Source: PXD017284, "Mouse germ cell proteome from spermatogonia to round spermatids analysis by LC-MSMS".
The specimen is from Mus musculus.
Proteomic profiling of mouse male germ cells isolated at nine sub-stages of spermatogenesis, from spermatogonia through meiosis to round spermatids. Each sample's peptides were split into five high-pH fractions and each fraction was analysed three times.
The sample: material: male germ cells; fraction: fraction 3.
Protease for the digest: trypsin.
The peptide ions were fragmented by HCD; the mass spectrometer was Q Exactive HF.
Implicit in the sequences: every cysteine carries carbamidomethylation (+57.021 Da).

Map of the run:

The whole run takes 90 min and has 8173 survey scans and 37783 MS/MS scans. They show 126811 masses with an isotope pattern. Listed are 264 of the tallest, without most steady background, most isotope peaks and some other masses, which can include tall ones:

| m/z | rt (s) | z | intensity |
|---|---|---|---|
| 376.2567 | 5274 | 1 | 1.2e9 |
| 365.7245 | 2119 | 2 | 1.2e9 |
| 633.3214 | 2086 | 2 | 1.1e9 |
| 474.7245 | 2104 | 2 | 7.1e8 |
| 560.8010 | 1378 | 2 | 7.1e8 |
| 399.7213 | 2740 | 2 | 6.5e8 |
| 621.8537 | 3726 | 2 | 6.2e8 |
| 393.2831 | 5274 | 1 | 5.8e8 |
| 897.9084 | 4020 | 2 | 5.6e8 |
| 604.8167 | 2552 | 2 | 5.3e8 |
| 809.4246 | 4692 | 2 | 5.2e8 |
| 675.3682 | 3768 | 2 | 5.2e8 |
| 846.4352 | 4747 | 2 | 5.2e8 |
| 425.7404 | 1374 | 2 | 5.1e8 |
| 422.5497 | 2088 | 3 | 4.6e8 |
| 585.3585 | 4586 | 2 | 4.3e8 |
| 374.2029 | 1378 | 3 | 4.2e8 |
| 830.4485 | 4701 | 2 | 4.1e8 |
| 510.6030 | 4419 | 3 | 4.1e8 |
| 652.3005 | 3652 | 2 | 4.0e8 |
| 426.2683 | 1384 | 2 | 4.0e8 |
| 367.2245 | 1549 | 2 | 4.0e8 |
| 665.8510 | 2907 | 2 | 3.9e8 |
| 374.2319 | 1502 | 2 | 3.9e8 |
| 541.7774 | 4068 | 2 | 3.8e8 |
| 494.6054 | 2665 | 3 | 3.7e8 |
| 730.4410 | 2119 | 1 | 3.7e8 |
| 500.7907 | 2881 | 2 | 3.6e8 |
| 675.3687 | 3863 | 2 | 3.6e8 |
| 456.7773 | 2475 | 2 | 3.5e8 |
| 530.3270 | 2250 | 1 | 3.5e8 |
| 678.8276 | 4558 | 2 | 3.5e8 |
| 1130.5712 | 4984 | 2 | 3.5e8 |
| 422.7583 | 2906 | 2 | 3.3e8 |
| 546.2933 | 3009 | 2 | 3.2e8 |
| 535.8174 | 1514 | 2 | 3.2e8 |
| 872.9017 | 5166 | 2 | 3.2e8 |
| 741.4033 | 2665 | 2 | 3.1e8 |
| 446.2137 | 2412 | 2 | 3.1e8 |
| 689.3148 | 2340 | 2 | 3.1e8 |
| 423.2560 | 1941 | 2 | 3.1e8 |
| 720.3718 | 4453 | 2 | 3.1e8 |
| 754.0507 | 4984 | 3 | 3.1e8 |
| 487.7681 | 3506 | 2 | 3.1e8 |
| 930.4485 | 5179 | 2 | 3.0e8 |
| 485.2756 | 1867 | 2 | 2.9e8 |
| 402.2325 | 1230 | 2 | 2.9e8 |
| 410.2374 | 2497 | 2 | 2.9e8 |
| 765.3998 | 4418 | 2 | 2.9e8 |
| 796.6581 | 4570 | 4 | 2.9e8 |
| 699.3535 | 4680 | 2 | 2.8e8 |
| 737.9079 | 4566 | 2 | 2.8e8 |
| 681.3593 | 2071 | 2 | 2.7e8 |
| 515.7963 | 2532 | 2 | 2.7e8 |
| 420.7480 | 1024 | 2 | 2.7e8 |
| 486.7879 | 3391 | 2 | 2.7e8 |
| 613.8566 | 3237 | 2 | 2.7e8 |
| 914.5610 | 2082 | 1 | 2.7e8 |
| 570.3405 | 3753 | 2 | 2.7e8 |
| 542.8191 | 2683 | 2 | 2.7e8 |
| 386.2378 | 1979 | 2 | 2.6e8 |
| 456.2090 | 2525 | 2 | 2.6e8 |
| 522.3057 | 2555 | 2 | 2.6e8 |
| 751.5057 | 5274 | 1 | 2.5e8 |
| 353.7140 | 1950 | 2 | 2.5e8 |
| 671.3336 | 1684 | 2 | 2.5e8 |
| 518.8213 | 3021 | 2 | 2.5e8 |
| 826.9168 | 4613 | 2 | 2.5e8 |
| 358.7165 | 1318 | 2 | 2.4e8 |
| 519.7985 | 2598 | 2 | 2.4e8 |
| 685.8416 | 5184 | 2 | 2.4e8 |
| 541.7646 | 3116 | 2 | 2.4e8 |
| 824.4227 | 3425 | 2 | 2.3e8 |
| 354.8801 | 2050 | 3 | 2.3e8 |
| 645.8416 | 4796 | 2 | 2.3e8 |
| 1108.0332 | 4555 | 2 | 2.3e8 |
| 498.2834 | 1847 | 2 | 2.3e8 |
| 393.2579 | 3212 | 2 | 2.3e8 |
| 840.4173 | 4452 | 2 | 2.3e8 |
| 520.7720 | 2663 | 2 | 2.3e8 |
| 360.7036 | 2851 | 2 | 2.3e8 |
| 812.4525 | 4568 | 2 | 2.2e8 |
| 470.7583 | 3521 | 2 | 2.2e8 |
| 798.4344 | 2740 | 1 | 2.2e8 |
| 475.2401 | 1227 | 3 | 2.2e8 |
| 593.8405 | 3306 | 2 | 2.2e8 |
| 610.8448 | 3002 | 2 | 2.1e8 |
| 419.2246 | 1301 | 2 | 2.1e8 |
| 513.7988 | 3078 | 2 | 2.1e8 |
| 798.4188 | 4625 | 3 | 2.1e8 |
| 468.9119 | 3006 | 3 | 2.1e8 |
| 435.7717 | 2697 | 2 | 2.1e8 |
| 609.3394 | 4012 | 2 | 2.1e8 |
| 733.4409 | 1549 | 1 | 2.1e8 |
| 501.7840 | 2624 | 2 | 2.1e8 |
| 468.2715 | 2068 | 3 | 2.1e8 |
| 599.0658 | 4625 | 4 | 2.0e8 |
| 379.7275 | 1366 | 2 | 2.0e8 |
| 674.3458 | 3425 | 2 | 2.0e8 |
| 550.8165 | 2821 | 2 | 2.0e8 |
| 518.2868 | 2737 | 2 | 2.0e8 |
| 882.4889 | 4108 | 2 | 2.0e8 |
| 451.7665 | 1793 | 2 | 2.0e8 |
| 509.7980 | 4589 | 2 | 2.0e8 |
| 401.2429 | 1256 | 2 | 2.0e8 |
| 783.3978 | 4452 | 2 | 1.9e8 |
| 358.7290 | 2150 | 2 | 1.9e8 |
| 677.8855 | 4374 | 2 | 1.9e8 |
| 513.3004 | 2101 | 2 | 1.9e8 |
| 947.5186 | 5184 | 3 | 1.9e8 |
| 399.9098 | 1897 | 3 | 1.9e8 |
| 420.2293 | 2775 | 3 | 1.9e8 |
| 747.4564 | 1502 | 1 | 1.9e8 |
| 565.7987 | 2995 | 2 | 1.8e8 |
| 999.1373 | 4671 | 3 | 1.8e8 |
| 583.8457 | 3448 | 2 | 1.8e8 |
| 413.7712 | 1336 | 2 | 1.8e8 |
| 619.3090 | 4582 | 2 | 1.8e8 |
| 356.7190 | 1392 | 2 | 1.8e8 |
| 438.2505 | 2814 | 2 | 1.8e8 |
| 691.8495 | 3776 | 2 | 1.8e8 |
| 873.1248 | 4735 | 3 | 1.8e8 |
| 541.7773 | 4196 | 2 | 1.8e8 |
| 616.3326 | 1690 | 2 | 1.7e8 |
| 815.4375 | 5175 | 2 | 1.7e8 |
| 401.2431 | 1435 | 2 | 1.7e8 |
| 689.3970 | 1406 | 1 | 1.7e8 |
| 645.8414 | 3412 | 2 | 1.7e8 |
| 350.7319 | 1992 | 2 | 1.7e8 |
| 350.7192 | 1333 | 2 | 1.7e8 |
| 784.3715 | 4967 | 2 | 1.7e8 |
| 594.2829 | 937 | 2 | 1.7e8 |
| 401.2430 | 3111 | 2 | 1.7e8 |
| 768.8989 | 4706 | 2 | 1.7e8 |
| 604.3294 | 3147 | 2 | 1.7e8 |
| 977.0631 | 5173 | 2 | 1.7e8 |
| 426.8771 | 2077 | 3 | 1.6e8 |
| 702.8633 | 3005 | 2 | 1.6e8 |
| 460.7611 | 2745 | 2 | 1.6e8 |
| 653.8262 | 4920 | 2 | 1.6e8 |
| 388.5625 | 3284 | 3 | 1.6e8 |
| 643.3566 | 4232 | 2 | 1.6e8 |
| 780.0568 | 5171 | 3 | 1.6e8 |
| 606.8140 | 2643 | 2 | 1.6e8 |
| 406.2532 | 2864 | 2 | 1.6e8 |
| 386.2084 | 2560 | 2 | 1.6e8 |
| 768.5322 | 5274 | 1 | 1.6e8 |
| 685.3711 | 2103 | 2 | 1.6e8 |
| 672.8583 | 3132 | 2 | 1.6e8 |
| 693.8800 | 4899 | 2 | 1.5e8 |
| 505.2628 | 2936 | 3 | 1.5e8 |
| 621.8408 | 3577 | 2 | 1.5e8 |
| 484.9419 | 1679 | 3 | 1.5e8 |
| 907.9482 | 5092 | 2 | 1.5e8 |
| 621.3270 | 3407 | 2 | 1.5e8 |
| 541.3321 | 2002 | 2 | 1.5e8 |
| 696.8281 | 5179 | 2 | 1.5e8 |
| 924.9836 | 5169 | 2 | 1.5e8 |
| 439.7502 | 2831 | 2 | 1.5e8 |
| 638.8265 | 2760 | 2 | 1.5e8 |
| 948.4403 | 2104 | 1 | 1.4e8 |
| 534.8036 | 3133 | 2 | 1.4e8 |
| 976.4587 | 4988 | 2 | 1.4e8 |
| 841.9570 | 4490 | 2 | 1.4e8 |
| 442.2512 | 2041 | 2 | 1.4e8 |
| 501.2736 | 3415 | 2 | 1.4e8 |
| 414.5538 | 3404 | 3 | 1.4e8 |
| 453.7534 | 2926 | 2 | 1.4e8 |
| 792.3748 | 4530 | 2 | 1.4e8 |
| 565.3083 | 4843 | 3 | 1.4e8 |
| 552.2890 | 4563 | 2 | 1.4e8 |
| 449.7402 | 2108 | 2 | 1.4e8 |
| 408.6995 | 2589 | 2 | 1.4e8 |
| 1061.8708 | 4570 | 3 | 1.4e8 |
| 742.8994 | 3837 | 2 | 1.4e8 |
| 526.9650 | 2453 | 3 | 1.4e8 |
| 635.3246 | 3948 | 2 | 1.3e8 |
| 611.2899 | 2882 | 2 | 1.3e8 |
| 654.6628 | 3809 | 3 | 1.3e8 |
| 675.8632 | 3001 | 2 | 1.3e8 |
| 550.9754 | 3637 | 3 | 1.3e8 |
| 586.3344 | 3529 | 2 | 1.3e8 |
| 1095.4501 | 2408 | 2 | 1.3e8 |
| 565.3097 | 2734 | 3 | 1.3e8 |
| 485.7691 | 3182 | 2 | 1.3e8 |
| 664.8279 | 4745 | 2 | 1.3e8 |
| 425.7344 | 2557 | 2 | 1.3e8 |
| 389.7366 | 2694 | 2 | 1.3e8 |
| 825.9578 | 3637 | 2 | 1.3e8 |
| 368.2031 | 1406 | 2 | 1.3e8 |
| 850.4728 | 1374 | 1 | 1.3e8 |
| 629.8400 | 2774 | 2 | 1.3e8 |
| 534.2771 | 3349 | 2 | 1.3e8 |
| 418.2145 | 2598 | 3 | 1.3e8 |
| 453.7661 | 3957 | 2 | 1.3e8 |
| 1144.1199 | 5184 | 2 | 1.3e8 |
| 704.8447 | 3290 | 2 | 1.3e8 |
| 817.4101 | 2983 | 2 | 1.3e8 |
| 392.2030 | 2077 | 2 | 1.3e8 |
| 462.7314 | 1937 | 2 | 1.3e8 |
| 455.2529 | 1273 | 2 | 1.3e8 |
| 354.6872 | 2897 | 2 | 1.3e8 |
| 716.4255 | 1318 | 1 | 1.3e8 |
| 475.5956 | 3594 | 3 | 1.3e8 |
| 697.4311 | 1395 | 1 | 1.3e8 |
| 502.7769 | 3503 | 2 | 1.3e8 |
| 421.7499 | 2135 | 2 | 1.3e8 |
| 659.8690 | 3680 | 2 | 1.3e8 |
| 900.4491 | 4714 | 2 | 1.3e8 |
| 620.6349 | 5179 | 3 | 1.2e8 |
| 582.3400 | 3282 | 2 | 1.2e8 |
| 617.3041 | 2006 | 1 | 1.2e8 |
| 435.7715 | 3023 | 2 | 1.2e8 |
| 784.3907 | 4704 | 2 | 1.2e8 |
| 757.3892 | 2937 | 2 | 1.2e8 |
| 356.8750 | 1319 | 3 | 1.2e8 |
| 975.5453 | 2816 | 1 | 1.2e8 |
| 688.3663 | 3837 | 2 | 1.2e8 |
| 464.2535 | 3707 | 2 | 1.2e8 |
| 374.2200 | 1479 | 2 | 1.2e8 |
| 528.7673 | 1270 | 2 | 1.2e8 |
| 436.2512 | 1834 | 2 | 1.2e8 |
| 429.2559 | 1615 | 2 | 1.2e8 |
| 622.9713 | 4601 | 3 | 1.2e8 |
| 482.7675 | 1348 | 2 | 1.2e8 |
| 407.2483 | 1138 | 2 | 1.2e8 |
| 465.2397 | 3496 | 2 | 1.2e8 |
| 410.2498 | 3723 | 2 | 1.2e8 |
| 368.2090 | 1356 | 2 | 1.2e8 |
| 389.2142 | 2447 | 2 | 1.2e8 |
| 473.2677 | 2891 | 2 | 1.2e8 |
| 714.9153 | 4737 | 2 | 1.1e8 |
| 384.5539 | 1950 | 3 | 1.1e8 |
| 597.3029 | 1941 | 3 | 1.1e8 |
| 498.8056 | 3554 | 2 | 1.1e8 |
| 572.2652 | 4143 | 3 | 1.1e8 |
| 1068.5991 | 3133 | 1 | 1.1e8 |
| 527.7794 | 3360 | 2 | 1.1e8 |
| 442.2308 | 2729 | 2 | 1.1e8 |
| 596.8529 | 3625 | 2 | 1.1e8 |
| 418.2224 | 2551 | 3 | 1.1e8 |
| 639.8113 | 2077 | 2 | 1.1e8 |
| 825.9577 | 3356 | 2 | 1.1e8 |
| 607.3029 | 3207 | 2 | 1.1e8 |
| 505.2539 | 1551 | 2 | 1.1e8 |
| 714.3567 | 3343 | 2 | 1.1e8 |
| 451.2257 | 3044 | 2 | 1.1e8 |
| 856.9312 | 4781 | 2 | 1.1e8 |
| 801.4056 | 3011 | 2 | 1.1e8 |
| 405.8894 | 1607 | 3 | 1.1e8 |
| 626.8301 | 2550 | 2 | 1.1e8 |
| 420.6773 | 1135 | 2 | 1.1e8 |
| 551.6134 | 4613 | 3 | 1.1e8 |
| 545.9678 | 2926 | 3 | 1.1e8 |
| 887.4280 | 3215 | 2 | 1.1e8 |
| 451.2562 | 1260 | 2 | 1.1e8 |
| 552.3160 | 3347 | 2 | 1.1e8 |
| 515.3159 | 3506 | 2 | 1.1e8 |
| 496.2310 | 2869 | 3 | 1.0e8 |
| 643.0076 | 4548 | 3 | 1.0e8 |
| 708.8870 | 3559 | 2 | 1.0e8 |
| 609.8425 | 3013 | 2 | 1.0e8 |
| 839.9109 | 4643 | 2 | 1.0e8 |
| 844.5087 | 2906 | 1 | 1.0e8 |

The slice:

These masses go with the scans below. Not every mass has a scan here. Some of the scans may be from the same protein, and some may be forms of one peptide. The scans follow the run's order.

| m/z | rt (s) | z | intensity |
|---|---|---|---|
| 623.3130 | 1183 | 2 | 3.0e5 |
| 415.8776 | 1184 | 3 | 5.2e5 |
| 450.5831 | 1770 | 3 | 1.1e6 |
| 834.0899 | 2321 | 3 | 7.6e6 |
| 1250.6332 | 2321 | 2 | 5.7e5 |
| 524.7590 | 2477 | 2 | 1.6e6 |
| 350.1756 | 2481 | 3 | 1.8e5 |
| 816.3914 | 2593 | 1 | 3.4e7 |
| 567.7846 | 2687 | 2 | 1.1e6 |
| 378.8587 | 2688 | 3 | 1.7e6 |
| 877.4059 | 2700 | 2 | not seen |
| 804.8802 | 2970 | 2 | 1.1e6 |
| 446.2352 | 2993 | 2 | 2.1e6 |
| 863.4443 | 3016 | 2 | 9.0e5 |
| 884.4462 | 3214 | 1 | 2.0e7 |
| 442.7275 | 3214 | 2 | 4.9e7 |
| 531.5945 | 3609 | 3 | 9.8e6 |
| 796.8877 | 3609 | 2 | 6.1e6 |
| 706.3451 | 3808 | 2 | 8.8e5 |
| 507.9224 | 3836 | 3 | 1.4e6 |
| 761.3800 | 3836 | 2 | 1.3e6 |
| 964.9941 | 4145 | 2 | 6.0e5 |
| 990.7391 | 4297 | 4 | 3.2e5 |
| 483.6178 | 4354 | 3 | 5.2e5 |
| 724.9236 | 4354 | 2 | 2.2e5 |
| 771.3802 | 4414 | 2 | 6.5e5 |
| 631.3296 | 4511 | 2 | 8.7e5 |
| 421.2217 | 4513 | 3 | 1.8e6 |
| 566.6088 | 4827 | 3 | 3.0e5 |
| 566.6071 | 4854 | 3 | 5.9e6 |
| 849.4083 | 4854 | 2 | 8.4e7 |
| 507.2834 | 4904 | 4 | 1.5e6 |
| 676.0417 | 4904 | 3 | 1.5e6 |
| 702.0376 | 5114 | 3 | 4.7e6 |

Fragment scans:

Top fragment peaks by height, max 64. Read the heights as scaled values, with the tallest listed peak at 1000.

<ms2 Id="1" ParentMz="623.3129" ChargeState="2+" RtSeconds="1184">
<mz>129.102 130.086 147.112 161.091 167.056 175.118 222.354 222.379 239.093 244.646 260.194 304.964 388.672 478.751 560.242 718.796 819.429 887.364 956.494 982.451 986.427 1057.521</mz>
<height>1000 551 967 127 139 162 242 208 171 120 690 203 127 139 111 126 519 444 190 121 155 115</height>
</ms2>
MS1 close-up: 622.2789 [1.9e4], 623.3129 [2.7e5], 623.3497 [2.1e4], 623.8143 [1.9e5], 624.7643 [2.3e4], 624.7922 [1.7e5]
Call: STTHSNMQVIK
ID confidence: 99%
From: Pyrin and HIN domain-containing protein 1 (Pyhin1, Q8BV49)
Fragment annotation:
y1-H2O: 129.102
y1-NH3: 130.086
y1: 147.112
a2: 161.091
y2: 260.194
y8^2: 478.751
y7: 819.429
b8: 887.364
y8: 956.494
b9: 986.427

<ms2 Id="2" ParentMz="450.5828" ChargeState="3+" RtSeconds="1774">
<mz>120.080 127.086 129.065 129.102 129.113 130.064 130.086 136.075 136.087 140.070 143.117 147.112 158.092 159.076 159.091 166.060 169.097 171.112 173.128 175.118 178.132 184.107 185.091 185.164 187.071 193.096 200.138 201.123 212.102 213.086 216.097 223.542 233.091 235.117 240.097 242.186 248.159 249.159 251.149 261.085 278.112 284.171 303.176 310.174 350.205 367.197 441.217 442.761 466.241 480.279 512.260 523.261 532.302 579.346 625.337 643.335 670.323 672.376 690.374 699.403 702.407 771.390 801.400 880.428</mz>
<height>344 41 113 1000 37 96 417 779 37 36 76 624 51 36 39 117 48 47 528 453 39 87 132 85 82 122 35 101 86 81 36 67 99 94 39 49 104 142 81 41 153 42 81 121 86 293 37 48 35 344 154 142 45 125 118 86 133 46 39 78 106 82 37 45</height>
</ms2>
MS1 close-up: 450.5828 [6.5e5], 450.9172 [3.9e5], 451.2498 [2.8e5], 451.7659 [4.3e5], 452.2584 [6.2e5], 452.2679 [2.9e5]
Call: LKGESQQVLGYK
ID confidence: 99%
From: Utrophin (Utrn, E9Q6R7)
Fragment annotation:
y1-H2O: 129.102
y1-NH3: 130.086
imm Y: 136.075
y1: 147.112
b2: 242.186
y2: 310.174
y3: 367.197
y4: 480.279
y5: 579.346
b6: 643.335
y6-NH3: 690.374
b7: 771.390

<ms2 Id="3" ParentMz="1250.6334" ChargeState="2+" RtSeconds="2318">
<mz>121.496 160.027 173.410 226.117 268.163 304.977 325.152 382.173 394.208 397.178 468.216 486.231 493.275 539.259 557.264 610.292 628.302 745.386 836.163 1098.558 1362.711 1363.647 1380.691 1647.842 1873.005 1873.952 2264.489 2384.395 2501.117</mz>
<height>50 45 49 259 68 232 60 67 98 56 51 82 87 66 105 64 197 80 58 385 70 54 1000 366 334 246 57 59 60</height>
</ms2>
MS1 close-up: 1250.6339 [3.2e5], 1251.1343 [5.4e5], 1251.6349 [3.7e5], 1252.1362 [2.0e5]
Call: ASQQAAAPQPAVPGQPQQGSFVAHK
ID confidence: 90%
From: Zinc finger CCCH domain-containing protein 18 (Zc3h18, Q0P678)
Fragment annotation:
internal PQ: 226.117
internal PAV: 268.163
internal APQP: 394.208
b4-H2O: 397.178
b5-H2O: 468.216
b5: 486.231
internal PQPAV: 493.275
b6-H2O: 539.259
b6: 557.264
b7-H2O: 610.292
b7: 628.302
y7: 745.386
y10: 1098.558
y13-NH3: 1363.647
y13: 1380.691
y16: 1647.842

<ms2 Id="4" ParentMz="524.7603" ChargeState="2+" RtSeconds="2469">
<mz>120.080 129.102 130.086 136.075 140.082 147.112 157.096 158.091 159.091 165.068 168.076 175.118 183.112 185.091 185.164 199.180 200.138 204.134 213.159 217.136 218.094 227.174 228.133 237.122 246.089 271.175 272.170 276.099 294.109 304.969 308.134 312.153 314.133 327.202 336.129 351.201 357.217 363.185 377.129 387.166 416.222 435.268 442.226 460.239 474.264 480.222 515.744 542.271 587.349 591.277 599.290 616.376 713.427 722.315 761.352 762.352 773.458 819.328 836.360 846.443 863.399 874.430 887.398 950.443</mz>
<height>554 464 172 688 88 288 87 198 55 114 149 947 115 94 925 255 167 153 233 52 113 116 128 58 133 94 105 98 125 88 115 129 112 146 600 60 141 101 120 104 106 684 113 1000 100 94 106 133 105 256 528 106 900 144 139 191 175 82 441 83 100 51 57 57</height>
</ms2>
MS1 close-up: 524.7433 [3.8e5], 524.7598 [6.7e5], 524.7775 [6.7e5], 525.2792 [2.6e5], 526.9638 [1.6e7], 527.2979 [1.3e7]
Call: VLNMMPSEK
ID confidence: 99%
From: Tudor-interacting repair regulator protein (Nudt16l1, Q8VHN8)
Fragment annotation:
y1-H2O: 129.102
y1-NH3: 130.086
y1: 147.112
a2: 185.164
b2: 213.159
internal PSE: 314.133
b3: 327.202
y3: 363.185
internal NMM: 377.129
y4-H2O: 442.226
y4: 460.239
y5: 591.277
y6: 722.315
y7-NH3: 819.328
y7: 836.360

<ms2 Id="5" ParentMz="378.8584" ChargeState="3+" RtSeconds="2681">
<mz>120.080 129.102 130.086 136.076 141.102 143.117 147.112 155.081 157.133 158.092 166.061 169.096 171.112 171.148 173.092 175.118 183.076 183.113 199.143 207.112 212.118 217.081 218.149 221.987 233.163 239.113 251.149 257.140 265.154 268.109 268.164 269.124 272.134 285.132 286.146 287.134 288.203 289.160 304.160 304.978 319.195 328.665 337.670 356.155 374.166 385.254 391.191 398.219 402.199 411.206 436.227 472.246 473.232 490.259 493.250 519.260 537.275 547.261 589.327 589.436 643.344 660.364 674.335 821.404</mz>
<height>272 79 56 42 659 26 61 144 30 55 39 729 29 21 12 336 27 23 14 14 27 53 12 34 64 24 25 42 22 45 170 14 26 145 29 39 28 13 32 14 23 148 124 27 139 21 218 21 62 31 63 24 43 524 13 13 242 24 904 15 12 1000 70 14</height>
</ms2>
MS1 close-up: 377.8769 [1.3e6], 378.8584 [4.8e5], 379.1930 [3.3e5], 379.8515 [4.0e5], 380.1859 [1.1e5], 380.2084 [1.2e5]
Call: EALFHTFNR
ID confidence: 99%
From: Rho GTPase-activating protein 10 (Arhgap10, Q6Y5D8)
Fragment annotation:
imm F: 120.080
y1-NH3: 158.092
a2: 173.092
y1: 175.118
b2-H2O: 183.076
y2-NH3: 272.134
y2: 289.160
y5-H2O^2: 328.665
y5^2: 337.670
internal LFH: 398.219
y6-H2O^2: 402.199
y6^2: 411.206
y3: 436.227
y4-H2O: 519.260
y4: 537.275
y5: 674.335
y6: 821.404

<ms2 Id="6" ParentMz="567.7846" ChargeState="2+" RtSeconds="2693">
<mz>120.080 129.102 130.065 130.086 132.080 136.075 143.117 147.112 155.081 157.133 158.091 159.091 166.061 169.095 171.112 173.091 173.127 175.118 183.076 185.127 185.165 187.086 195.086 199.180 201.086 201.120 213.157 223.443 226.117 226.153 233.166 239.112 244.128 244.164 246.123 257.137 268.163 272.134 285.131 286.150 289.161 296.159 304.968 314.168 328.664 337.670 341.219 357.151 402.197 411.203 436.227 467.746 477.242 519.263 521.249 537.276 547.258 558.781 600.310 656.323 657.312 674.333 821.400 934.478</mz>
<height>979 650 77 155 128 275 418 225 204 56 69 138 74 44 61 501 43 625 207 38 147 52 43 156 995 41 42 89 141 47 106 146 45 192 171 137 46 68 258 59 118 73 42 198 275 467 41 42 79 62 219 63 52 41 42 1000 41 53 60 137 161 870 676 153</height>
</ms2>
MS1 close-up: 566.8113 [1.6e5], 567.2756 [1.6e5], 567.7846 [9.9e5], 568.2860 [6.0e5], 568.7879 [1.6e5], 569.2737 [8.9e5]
Same neutral mass as scan 5, in a different charge state and at about the same time. Recurring here: scan 5's y1, y2, y3, y4, y5, y5^2, y6 and y6^2.
Call: EALFHTFNR
ID confidence: 99%
From: Rho GTPase-activating protein 10 (Arhgap10, Q6Y5D8)
Fragment annotation:
imm F: 120.080
internal AL-CO: 157.133
y1-NH3: 158.091
a2: 173.091
y1: 175.118
b2-H2O: 183.076
internal AL: 185.127
b2: 201.086
internal HT: 239.112
internal FH-CO: 257.137
y2-NH3: 272.134
internal FH: 285.131
y2: 289.161
b3-H2O: 296.159
b3: 314.168
y5-H2O^2: 328.664
y5^2: 337.670
y6-H2O^2: 402.197
y6^2: 411.203
y3: 436.227
y7^2: 467.746
y4-H2O: 519.263
y4: 537.276
prec-H2O^2: 558.781
y5-H2O: 656.323
y5-NH3: 657.312
y5: 674.333
y6: 821.400
y7: 934.478

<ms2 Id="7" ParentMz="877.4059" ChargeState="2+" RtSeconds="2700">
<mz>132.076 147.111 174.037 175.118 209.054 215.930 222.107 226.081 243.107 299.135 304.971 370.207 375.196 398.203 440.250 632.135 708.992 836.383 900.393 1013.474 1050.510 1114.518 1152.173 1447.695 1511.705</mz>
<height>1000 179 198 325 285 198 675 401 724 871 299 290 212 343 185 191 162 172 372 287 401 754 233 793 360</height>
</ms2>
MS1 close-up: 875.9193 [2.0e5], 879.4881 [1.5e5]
Call: NQPSNVTLSSGFM(+15.99)AER
ID confidence: 90%
From: Processing of 1, ribonuclease P/MRP family, (S. cerevisiae) (Pop1, Q8K205)
Fragment annotation:
y1: 175.118
b2-NH3: 226.081
b2: 243.107
internal PSN: 299.135
y3: 375.196
internal PSNV: 398.203
y8-CH4SO: 836.383
y9: 1013.474
y10-CH4SO: 1050.510
y10: 1114.518
y14: 1511.705

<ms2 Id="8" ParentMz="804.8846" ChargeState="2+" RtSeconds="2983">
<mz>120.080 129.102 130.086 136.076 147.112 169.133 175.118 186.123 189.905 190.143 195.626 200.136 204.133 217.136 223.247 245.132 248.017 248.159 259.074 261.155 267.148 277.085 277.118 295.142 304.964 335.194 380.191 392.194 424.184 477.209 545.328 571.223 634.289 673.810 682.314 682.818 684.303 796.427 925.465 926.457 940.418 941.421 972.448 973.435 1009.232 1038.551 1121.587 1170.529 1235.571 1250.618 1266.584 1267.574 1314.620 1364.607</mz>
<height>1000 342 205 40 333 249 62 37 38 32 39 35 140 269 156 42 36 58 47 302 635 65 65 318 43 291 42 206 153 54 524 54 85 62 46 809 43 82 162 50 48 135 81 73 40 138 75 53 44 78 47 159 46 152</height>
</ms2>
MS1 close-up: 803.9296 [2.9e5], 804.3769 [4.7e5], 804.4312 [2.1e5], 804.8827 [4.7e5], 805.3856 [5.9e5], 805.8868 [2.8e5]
Call: FFEM(+15.99)IENHPLSTK
ID confidence: 99%
From: Ubiquitin conjugation factor E4 B (Ube4b, Q9ES00)
Fragment annotation:
imm F: 120.080
y1-H2O: 129.102
y1-NH3: 130.086
y1: 147.112
y2: 248.159
internal EM(+15.99)-H2O: 259.074
a2: 267.148
internal EM(+15.99): 277.085
internal FE: 277.118
b2: 295.142
y3: 335.194
b3: 424.184
y5: 545.328
b4: 571.223
b5: 684.303
y7: 796.427
y8: 925.465
y9: 1038.551
y10-CH4SO: 1121.587
y11: 1314.620

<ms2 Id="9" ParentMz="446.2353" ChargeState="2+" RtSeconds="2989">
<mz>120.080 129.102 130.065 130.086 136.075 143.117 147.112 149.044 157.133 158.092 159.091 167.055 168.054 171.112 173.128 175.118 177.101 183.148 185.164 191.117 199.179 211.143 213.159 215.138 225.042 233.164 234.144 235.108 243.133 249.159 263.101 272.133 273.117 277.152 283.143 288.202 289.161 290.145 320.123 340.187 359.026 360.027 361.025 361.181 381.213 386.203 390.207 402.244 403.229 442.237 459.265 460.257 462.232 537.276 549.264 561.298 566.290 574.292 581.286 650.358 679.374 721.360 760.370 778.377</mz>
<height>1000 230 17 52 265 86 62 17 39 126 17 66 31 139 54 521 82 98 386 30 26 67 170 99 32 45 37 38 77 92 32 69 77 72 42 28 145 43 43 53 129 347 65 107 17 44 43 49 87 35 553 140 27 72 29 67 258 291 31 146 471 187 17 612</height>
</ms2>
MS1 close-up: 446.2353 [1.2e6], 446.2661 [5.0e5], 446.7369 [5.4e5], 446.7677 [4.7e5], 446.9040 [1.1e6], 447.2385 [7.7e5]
Call: IGFDGLGGR
ID confidence: 99%
From: E3 ubiquitin-protein ligase TRAIP (Traip, Q8VIG6)
Fragment annotation:
imm F: 120.080
a2: 143.117
y1-NH3: 158.092
b2: 171.112
y1: 175.118
internal FD-CO: 235.108
internal FD: 263.101
y3-NH3: 272.133
y3: 289.161
internal GFD: 320.123
y7^2: 361.181
y4: 402.244
y5-NH3: 442.237
y5: 459.265
y6: 574.292
y7: 721.360
y8-H2O: 760.370
y8: 778.377

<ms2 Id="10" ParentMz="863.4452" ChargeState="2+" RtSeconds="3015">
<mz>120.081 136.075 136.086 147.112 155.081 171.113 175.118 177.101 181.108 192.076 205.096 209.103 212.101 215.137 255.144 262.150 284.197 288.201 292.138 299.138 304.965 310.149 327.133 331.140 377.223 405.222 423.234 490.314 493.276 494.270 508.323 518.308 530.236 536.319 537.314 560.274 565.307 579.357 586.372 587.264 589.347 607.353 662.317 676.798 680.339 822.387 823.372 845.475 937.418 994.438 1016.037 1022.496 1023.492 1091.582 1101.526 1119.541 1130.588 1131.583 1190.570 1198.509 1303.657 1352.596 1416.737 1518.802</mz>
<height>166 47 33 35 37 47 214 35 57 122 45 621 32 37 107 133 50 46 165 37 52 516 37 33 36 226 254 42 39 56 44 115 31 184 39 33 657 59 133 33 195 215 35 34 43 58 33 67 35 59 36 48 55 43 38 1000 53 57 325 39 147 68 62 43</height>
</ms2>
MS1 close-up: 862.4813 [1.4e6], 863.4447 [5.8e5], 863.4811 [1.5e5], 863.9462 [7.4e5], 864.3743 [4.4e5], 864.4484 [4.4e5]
Call: AHTLLAPPSASN(+0.98)ATFAR
ID confidence: 99%
From: DNA polymerase delta subunit 2 (Pold2, O35654)
Fragment annotation:
imm F: 120.081
y1: 175.118
a2: 181.108
b2: 209.103
internal TL: 215.137
b3-H2O: 292.138
b3: 310.149
b4-H2O: 405.222
b4: 423.234
y4: 494.270
a5: 508.323
b5-H2O: 518.308
b5: 536.319
y11^2: 560.274
y5: 565.307
a6: 579.357
b6-H2O: 589.347
b6: 607.353
y6-H2O: 662.317
y6: 680.339
y10: 1022.496
y10 iso1: 1023.492
y11-H2O: 1101.526
y11: 1119.541
y12: 1190.570
y13: 1303.657
y14: 1416.737

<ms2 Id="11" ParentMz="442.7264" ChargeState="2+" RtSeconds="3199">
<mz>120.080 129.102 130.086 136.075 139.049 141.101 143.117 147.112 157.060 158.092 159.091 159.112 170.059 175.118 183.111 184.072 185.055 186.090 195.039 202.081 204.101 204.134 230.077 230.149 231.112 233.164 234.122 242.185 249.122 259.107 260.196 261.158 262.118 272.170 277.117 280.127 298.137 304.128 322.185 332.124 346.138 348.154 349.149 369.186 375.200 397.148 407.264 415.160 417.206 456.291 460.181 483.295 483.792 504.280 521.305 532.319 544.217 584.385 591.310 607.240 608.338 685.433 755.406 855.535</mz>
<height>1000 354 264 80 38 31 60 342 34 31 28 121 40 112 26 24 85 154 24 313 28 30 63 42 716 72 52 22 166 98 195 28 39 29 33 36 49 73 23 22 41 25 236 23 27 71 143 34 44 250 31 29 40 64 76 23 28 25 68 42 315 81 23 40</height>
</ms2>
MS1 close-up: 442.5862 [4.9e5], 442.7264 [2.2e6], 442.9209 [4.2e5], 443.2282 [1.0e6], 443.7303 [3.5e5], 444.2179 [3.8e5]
Call: EFSNFLK
ID confidence: 99%
From: Rho GTPase-activating protein 10 (Arhgap10, Q6Y5D8)
Fragment annotation:
imm F: 120.080
y1-H2O: 129.102
y1-NH3: 130.086
y1: 147.112
internal SN-H2O: 184.072
internal SN: 202.081
internal NF-CO: 234.122
y2-H2O: 242.185
a2: 249.122
b2-H2O: 259.107
y2: 260.196
y4^2: 261.158
internal NF: 262.118
b2: 277.117
b3-H2O: 346.138
internal FSN: 349.149
internal NFL: 375.200
y3: 407.264
b4-H2O: 460.181
y4-NH3: 504.280
y4: 521.305
y5-NH3: 591.310
y5: 608.338
y6: 755.406

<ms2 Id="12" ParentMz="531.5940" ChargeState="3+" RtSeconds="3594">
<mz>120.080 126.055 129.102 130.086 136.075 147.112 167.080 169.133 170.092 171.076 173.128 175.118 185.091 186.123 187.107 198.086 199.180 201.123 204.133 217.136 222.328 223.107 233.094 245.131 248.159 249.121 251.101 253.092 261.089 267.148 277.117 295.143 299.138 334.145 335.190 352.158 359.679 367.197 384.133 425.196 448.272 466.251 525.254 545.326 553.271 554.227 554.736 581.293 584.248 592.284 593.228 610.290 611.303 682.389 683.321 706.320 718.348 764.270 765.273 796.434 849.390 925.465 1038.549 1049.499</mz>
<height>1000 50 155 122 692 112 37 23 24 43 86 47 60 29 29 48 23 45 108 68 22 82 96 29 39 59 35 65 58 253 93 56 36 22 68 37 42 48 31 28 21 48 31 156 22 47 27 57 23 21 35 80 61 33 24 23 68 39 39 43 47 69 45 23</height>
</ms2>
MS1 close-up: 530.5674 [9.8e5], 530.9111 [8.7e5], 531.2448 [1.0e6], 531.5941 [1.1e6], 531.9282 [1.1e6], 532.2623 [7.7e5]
Compared with scan 8, this peptide measures about 15.99 Da lighter. Shared peaks include scan 8's b2, y1, y2, y3, y5, y7, y8 and y9.
Call: FFEMIENHPLSTK
ID confidence: 99%
From: Ubiquitin conjugation factor E4 B (Ube4b, Q9ES00)
Fragment annotation:
imm F: 120.080
y1-H2O: 129.102
y1-NH3: 130.086
y1: 147.112
y2: 248.159
a2: 267.148
b2: 295.143
y3: 335.190
y4: 448.272
y5: 545.326
y6: 682.389
y7: 796.434
y8: 925.465
y9: 1038.549

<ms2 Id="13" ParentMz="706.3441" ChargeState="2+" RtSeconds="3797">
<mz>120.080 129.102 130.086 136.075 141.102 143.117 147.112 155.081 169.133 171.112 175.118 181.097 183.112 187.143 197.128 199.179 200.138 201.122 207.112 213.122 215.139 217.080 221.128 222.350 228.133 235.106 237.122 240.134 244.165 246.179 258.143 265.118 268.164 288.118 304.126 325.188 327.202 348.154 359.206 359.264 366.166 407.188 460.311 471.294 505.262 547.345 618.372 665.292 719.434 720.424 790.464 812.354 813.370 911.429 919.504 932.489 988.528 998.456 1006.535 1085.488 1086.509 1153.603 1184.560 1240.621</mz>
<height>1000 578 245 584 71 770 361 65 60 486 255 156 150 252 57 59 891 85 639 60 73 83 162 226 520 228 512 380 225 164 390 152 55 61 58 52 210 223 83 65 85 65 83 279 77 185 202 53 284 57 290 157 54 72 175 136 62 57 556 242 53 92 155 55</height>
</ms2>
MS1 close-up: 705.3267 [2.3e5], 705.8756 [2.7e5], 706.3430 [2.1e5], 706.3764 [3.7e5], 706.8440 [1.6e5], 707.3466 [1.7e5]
Call: NLVSSVFCTQEK
ID confidence: 99%
From: Gamma-taxilin (Txlng, Q8BHN1)
Fragment annotation:
imm F: 120.080
y1-H2O: 129.102
y1-NH3: 130.086
y1: 147.112
a2: 200.138
b2: 228.133
y2-H2O: 258.143
b3: 327.202
y4: 505.262
y5: 665.292
y6: 812.354
y7: 911.429
y8: 998.456
y9: 1085.488
y10: 1184.560
Looks chimeric with: GLSFSEATASTLVK/2 at m/z 705.88, with b2 171.112, y2 246.179, y3 359.264, y4 460.311, y5 547.345, y8 790.464, y9 919.504, y10 1006.535, y11 1153.603

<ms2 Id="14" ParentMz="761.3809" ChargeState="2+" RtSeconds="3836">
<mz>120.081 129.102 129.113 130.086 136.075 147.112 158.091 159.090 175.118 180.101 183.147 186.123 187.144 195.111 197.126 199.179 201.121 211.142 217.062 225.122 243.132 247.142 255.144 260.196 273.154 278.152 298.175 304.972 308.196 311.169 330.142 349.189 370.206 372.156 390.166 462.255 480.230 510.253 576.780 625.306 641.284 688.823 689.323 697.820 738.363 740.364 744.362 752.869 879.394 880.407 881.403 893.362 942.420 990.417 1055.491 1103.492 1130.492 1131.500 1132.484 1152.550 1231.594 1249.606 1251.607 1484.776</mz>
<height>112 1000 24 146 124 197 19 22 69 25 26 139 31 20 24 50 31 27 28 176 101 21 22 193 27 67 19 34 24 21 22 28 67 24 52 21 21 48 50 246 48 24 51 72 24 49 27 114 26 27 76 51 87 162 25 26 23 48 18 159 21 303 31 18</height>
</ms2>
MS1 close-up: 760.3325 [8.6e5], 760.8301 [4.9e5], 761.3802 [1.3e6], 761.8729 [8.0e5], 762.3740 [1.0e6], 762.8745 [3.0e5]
Call: SGKPPISDMFSDLK
ID confidence: 99%
From: Utrophin (Utrn, E9Q6R7)
Fragment annotation:
imm F: 120.081
y1-H2O: 129.102
y1-NH3: 130.086
y1: 147.112
b3-H2O: 255.144
y2: 260.196
b3: 273.154
internal PIS: 298.175
internal PPI: 308.196
b4: 370.206
y4: 462.255
internal PPISD: 510.253
y10^2: 576.780
y11^2: 625.306
y6: 740.364
prec-NH3^2: 752.869
y8: 942.420
y9: 1055.491
y10: 1152.550
y11-H2O: 1231.594
y11: 1249.606

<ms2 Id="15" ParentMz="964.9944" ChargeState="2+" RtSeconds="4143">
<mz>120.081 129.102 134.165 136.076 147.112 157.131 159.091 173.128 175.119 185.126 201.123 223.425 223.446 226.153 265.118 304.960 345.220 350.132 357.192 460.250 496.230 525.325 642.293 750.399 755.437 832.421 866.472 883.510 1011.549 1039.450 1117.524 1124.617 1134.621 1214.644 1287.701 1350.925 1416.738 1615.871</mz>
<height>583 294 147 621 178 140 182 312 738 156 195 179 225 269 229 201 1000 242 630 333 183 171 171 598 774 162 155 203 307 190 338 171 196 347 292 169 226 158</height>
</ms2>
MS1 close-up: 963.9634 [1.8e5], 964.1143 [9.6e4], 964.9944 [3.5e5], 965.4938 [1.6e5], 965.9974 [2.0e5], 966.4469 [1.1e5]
Call: MPGVQEYIQQPVVN(+0.98)GLR
ID confidence: 99%
From: AP-4 complex subunit beta-1 (Ap4b1, Q9WV76)
Fragment annotation:
imm Y: 136.076
y1: 175.119
y3: 345.220
y4: 460.250
b5-NH3: 496.230
b6: 642.293
y7: 755.437
y8-NH3: 866.472
y8: 883.510
y9: 1011.549
y11: 1287.701
y12: 1416.738

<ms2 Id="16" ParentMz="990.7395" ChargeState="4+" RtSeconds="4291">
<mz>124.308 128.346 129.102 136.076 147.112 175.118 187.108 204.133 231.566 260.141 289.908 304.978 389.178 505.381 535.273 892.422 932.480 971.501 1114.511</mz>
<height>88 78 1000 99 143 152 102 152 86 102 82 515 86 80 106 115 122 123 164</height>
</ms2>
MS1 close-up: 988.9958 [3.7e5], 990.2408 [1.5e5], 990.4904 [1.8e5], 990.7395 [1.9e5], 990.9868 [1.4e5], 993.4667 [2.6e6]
Call: no peptide assigned

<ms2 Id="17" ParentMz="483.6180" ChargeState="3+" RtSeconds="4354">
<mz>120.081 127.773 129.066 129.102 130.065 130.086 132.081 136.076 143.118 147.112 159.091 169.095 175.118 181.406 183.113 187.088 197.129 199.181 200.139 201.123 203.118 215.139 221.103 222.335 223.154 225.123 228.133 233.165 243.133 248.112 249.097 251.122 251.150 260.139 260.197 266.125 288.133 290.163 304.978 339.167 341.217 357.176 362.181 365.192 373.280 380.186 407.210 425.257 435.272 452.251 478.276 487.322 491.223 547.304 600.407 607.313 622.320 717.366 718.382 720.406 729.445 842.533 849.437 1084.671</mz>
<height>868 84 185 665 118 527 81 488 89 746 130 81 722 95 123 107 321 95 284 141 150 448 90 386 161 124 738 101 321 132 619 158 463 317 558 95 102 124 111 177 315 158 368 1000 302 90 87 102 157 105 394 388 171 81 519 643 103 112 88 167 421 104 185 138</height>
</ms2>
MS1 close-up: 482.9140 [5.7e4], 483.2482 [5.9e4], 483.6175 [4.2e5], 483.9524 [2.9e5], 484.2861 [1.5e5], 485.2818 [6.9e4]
Call: VQHLELELNLLK
ID confidence: 99%
From: SUN domain-containing protein 1 (Sun1, Q9D666)
Fragment annotation:
y1-H2O: 129.102
y1-NH3: 130.086
y1: 147.112
a2: 200.139
internal LE-CO: 215.139
internal HL-CO: 223.154
internal LE-H2O: 225.123
b2: 228.133
internal LE: 243.133
internal HL: 251.150
y2: 260.197
internal QH: 266.125
internal ELN-H2O: 339.167
internal LNL: 341.217
internal ELN: 357.176
b3: 365.192
y3: 373.280
b4: 478.276
y4: 487.322
y5: 600.407
b5: 607.313
b6: 720.406
y6: 729.445
y7: 842.533
b7: 849.437
y9: 1084.671

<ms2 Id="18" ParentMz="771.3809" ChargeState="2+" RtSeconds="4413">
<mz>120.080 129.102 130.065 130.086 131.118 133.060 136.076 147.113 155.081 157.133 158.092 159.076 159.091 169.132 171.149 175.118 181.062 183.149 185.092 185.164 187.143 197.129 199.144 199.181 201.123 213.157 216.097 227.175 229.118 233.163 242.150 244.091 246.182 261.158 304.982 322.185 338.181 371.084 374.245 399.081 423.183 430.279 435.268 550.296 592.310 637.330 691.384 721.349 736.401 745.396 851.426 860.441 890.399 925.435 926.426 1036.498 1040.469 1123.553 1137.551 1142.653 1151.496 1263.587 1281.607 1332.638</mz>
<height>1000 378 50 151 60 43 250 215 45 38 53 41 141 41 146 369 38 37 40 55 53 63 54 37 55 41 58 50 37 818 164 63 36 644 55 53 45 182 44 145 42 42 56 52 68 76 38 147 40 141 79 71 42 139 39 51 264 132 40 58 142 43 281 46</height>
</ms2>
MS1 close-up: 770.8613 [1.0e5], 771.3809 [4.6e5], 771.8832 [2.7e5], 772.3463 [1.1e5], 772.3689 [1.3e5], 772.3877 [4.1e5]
Call: FLGTSGQN(+0.98)VSDIFR
ID confidence: 99%
From: DNA polymerase delta subunit 2 (Pold2, O35654)
Fragment annotation:
imm F: 120.080
y1-NH3: 158.092
internal GT: 159.076
y1: 175.118
internal DI-CO: 201.123
internal QN(+0.98)-CO: 216.097
internal DI: 229.118
a2: 233.163
internal QN(+0.98): 244.091
b2: 261.158
y2: 322.185
y3: 435.268
y4: 550.296
y5: 637.330
y6: 736.401
y7: 851.426
y9: 1036.498
y10: 1123.553
y12-H2O: 1263.587
y12: 1281.607

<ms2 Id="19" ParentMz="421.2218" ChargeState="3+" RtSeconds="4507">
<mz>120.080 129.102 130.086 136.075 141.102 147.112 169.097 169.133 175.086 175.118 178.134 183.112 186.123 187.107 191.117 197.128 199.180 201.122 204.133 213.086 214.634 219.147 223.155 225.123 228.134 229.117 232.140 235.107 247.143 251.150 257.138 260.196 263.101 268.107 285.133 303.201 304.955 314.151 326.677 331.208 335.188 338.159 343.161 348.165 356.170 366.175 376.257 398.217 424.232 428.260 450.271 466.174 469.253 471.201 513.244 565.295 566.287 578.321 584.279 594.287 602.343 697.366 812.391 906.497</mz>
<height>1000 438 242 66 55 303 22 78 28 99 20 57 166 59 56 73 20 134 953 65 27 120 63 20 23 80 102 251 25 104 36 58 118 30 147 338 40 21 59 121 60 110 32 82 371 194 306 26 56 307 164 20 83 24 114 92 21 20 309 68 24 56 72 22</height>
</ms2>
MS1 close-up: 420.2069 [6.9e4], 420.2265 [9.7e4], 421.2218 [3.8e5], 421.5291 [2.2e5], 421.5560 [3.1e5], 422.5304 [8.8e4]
Call: AFHLDLDFVGK
ID confidence: 99%
From: Acyl-CoA 6-desaturase (Fads2, Q9Z0R9)
Fragment annotation:
imm F: 120.080
y1-H2O: 129.102
y1-NH3: 130.086
y1: 147.112
y2-H2O: 186.123
y2-NH3: 187.107
a2: 191.117
internal LD-CO: 201.122
y2: 204.133
internal FV-CO: 219.147
internal HL-CO: 223.155
internal LD: 229.117
internal DF-CO: 235.107
internal FV: 247.143
internal HL: 251.150
internal FH-CO: 257.138
internal DF: 263.101
internal FH: 285.133
y3: 303.201
b3-H2O: 338.159
b3: 356.170
internal HLD: 366.175
internal FHL: 398.217
y4: 450.271
b4: 469.253
internal FHLD: 513.244
y5: 565.295
b5: 584.279
b6: 697.366
b7: 812.391
y8: 906.497

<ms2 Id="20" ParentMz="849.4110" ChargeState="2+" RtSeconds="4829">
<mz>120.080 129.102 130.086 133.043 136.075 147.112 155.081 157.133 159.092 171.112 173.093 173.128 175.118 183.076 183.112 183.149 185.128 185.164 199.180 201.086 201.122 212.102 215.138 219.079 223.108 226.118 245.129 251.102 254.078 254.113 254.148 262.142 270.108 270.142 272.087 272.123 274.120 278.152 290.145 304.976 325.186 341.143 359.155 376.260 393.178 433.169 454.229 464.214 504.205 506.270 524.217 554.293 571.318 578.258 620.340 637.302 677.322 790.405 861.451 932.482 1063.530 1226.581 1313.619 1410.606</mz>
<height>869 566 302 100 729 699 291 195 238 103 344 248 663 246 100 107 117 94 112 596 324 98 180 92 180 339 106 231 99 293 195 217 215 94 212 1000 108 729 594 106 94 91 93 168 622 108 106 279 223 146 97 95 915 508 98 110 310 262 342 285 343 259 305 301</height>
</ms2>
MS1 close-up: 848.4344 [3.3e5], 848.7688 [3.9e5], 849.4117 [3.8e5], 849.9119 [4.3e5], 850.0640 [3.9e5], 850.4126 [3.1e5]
Call: EAALSYMAALVNAN(+0.98)MK
ID confidence: 99%
From: Ubiquitin conjugation factor E4 B (Ube4b, Q9ES00)
Fragment annotation:
y1-H2O: 129.102
y1-NH3: 130.086
imm Y: 136.075
y1: 147.112
internal AL-CO: 157.133
a2: 173.093
internal LS-CO: 173.128
b2-H2O: 183.076
internal LS-H2O: 183.112
internal AL: 185.128
b2: 201.086
internal LS: 201.122
internal SY-CO: 223.108
internal SY: 251.102
b3-H2O: 254.113
b3: 272.123
internal MAA: 274.120
y2: 278.152
y3: 393.178
b5-H2O: 454.229
y4: 464.214
y5: 578.258
y6: 677.322
y7: 790.405
y8: 861.451
y9: 932.482
y10: 1063.530
y11: 1226.581
y12: 1313.619

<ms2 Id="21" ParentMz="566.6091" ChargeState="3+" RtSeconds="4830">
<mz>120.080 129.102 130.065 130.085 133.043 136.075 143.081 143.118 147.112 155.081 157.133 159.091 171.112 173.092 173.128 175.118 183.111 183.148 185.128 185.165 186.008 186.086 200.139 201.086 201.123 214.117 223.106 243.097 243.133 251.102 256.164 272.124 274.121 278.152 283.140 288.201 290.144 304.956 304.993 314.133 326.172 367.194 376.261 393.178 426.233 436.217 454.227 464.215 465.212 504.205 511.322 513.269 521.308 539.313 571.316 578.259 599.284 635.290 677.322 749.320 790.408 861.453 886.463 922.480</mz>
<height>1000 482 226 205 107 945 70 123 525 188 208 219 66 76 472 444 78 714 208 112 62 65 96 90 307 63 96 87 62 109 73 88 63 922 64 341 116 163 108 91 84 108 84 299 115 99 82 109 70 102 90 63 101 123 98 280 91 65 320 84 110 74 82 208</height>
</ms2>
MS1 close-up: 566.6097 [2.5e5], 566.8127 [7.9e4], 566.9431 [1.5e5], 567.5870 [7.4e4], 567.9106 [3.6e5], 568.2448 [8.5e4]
The same neutral mass as scan 20, at another charge and at about the same time. Recurring here: that scan's y1, y2, y3, y4, y5, y6, y7 and y8.
Call: EAALSYMAALVNAN(+0.98)MK
ID confidence: 99%
From: Ubiquitin conjugation factor E4 B (Ube4b, Q9ES00)
Fragment annotation:
y1-H2O: 129.102
y1-NH3: 130.085
imm Y: 136.075
y1: 147.112
a2: 173.092
b2: 201.086
internal AAL: 256.164
b3: 272.124
internal MAA: 274.121
y2: 278.152
b4-H2O: 367.194
y3: 393.178
b5-H2O: 454.227
y4: 464.215
y5: 578.259
y6: 677.322
y7: 790.408
y8: 861.453

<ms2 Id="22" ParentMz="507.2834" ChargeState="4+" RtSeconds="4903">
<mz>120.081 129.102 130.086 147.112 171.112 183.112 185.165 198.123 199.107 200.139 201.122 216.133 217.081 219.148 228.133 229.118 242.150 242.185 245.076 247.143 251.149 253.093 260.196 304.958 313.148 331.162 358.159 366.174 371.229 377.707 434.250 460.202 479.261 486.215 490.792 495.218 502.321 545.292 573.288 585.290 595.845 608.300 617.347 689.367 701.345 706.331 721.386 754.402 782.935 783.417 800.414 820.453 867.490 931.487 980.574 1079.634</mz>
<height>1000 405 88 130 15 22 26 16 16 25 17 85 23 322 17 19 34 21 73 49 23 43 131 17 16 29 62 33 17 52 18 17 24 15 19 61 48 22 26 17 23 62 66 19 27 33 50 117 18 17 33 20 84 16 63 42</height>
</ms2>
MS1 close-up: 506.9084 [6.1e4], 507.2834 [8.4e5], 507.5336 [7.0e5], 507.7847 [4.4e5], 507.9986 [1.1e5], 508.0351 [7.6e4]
Call: FVSKDELQVLLHDLELK
ID confidence: 99%
From: SUN domain-containing protein 1 (Sun1, Q9D666)
Fragment annotation:
imm F: 120.081
y1-H2O: 129.102
y1-NH3: 130.086
y1: 147.112
internal SK-H2O: 198.123
internal QV-CO: 200.139
internal DL-CO: 201.122
internal SK: 216.133
internal DE-CO: 217.081
a2: 219.148
internal QV: 228.133
internal DL: 229.118
internal LQ: 242.150
y2-H2O: 242.185
internal DE: 245.076
b2: 247.143
internal LH: 251.149
internal HD: 253.093
y2: 260.196
internal SKD-H2O: 313.148
internal SKD: 331.162
internal DEL: 358.159
internal LHD: 366.174
y3-H2O: 371.229
y6^2: 377.707
y7^2: 434.250
internal SKDE: 460.202
internal LLHD: 479.261
internal DELQ: 486.215
y8^2: 490.792
internal HDLE: 495.218
y4: 502.321
y10-NH3^2: 595.845
y5: 617.347
b6: 706.331
y6: 754.402
y13^2: 782.935
y7: 867.490
y8: 980.574
y9: 1079.634

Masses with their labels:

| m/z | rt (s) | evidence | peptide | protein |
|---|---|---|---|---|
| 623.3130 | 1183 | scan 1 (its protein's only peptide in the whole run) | STTHSNMQVIK | Pyhin1 (rests on one peptide) |
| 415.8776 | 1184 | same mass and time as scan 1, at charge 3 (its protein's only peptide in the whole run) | STTHSNMQVIK | Pyhin1 (rests on one peptide) |
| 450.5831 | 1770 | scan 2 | LKGESQQVLGYK | Utrn |
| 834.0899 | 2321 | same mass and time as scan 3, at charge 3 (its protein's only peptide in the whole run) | ASQQAAAPQPAVPGQPQQGSFVAHK | Zc3h18 (rests on one peptide) |
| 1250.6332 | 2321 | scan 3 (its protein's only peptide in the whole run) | ASQQAAAPQPAVPGQPQQGSFVAHK | Zc3h18 (rests on one peptide) |
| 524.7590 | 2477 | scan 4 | VLNMMPSEK | Nudt16l1 |
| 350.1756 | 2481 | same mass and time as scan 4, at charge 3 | VLNMMPSEK | Nudt16l1 |
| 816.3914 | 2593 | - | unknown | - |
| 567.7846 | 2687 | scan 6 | EALFHTFNR | Arhgap10 |
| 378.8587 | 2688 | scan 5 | EALFHTFNR | Arhgap10 |
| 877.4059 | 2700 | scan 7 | NQPSNVTLSSGFM(+15.99)AER | Pop1 |
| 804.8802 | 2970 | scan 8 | FFEM(+15.99)IENHPLSTK | Ube4b |
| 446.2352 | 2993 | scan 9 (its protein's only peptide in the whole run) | IGFDGLGGR | Traip (rests on one peptide) |
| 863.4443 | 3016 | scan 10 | AHTLLAPPSASN(+0.98)ATFAR | Pold2 |
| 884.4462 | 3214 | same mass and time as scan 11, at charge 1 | EFSNFLK | Arhgap10 |
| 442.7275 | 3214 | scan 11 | EFSNFLK | Arhgap10 |
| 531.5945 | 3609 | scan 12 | FFEMIENHPLSTK | Ube4b |
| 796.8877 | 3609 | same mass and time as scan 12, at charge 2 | FFEMIENHPLSTK | Ube4b |
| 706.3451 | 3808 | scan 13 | NLVSSVFCTQEK | Txlng |
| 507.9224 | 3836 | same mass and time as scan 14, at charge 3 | SGKPPISDMFSDLK | Utrn |
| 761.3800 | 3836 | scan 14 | SGKPPISDMFSDLK | Utrn |
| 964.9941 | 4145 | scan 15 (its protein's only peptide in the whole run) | MPGVQEYIQQPVVN(+0.98)GLR | Ap4b1 (rests on one peptide) |
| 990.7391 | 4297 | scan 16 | unknown | - |
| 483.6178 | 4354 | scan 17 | VQHLELELNLLK | Sun1 |
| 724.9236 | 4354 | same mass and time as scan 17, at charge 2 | VQHLELELNLLK | Sun1 |
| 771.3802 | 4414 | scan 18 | FLGTSGQN(+0.98)VSDIFR | Pold2 |
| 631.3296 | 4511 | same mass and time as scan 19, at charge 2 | AFHLDLDFVGK | Fads2 |
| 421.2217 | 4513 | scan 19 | AFHLDLDFVGK | Fads2 |
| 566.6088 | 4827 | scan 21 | EAALSYMAALVNAN(+0.98)MK | Ube4b |
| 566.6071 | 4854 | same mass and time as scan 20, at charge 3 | EAALSYMAALVNAN(+0.98)MK | Ube4b |
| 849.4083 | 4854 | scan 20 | EAALSYMAALVNAN(+0.98)MK | Ube4b |
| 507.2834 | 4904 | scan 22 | FVSKDELQVLLHDLELK | Sun1 |
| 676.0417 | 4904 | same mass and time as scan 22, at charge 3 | FVSKDELQVLLHDLELK | Sun1 |
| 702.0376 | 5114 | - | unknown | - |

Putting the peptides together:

- Scans 2 and 14: 2 peptides of Utrophin (Utrn, E9Q6R7). These scans cover residues 48-61 and 2079-2090 of its 3430 residues.
- Scans 5, 6 and 11: 2 peptides of Rho GTPase-activating protein 10 (Arhgap10, Q6Y5D8). These scans cover residues 89-95 and 371-379 of its 786 residues.
- Scans 8, 12, 20 and 21: 2 peptides of Ubiquitin conjugation factor E4 B (Ube4b, Q9ES00). These scans cover residues 526-541 and 823-835 of its 1173 residues.
- Scans 10 and 18: 2 peptides of DNA polymerase delta subunit 2 (Pold2, O35654). These scans cover residues 10-26 and 341-354 of its 469 residues.
- Scans 17 and 22: 2 peptides of SUN domain-containing protein 1 (Sun1, Q9D666). These scans cover residues 611-622 and 670-686 of its 913 residues.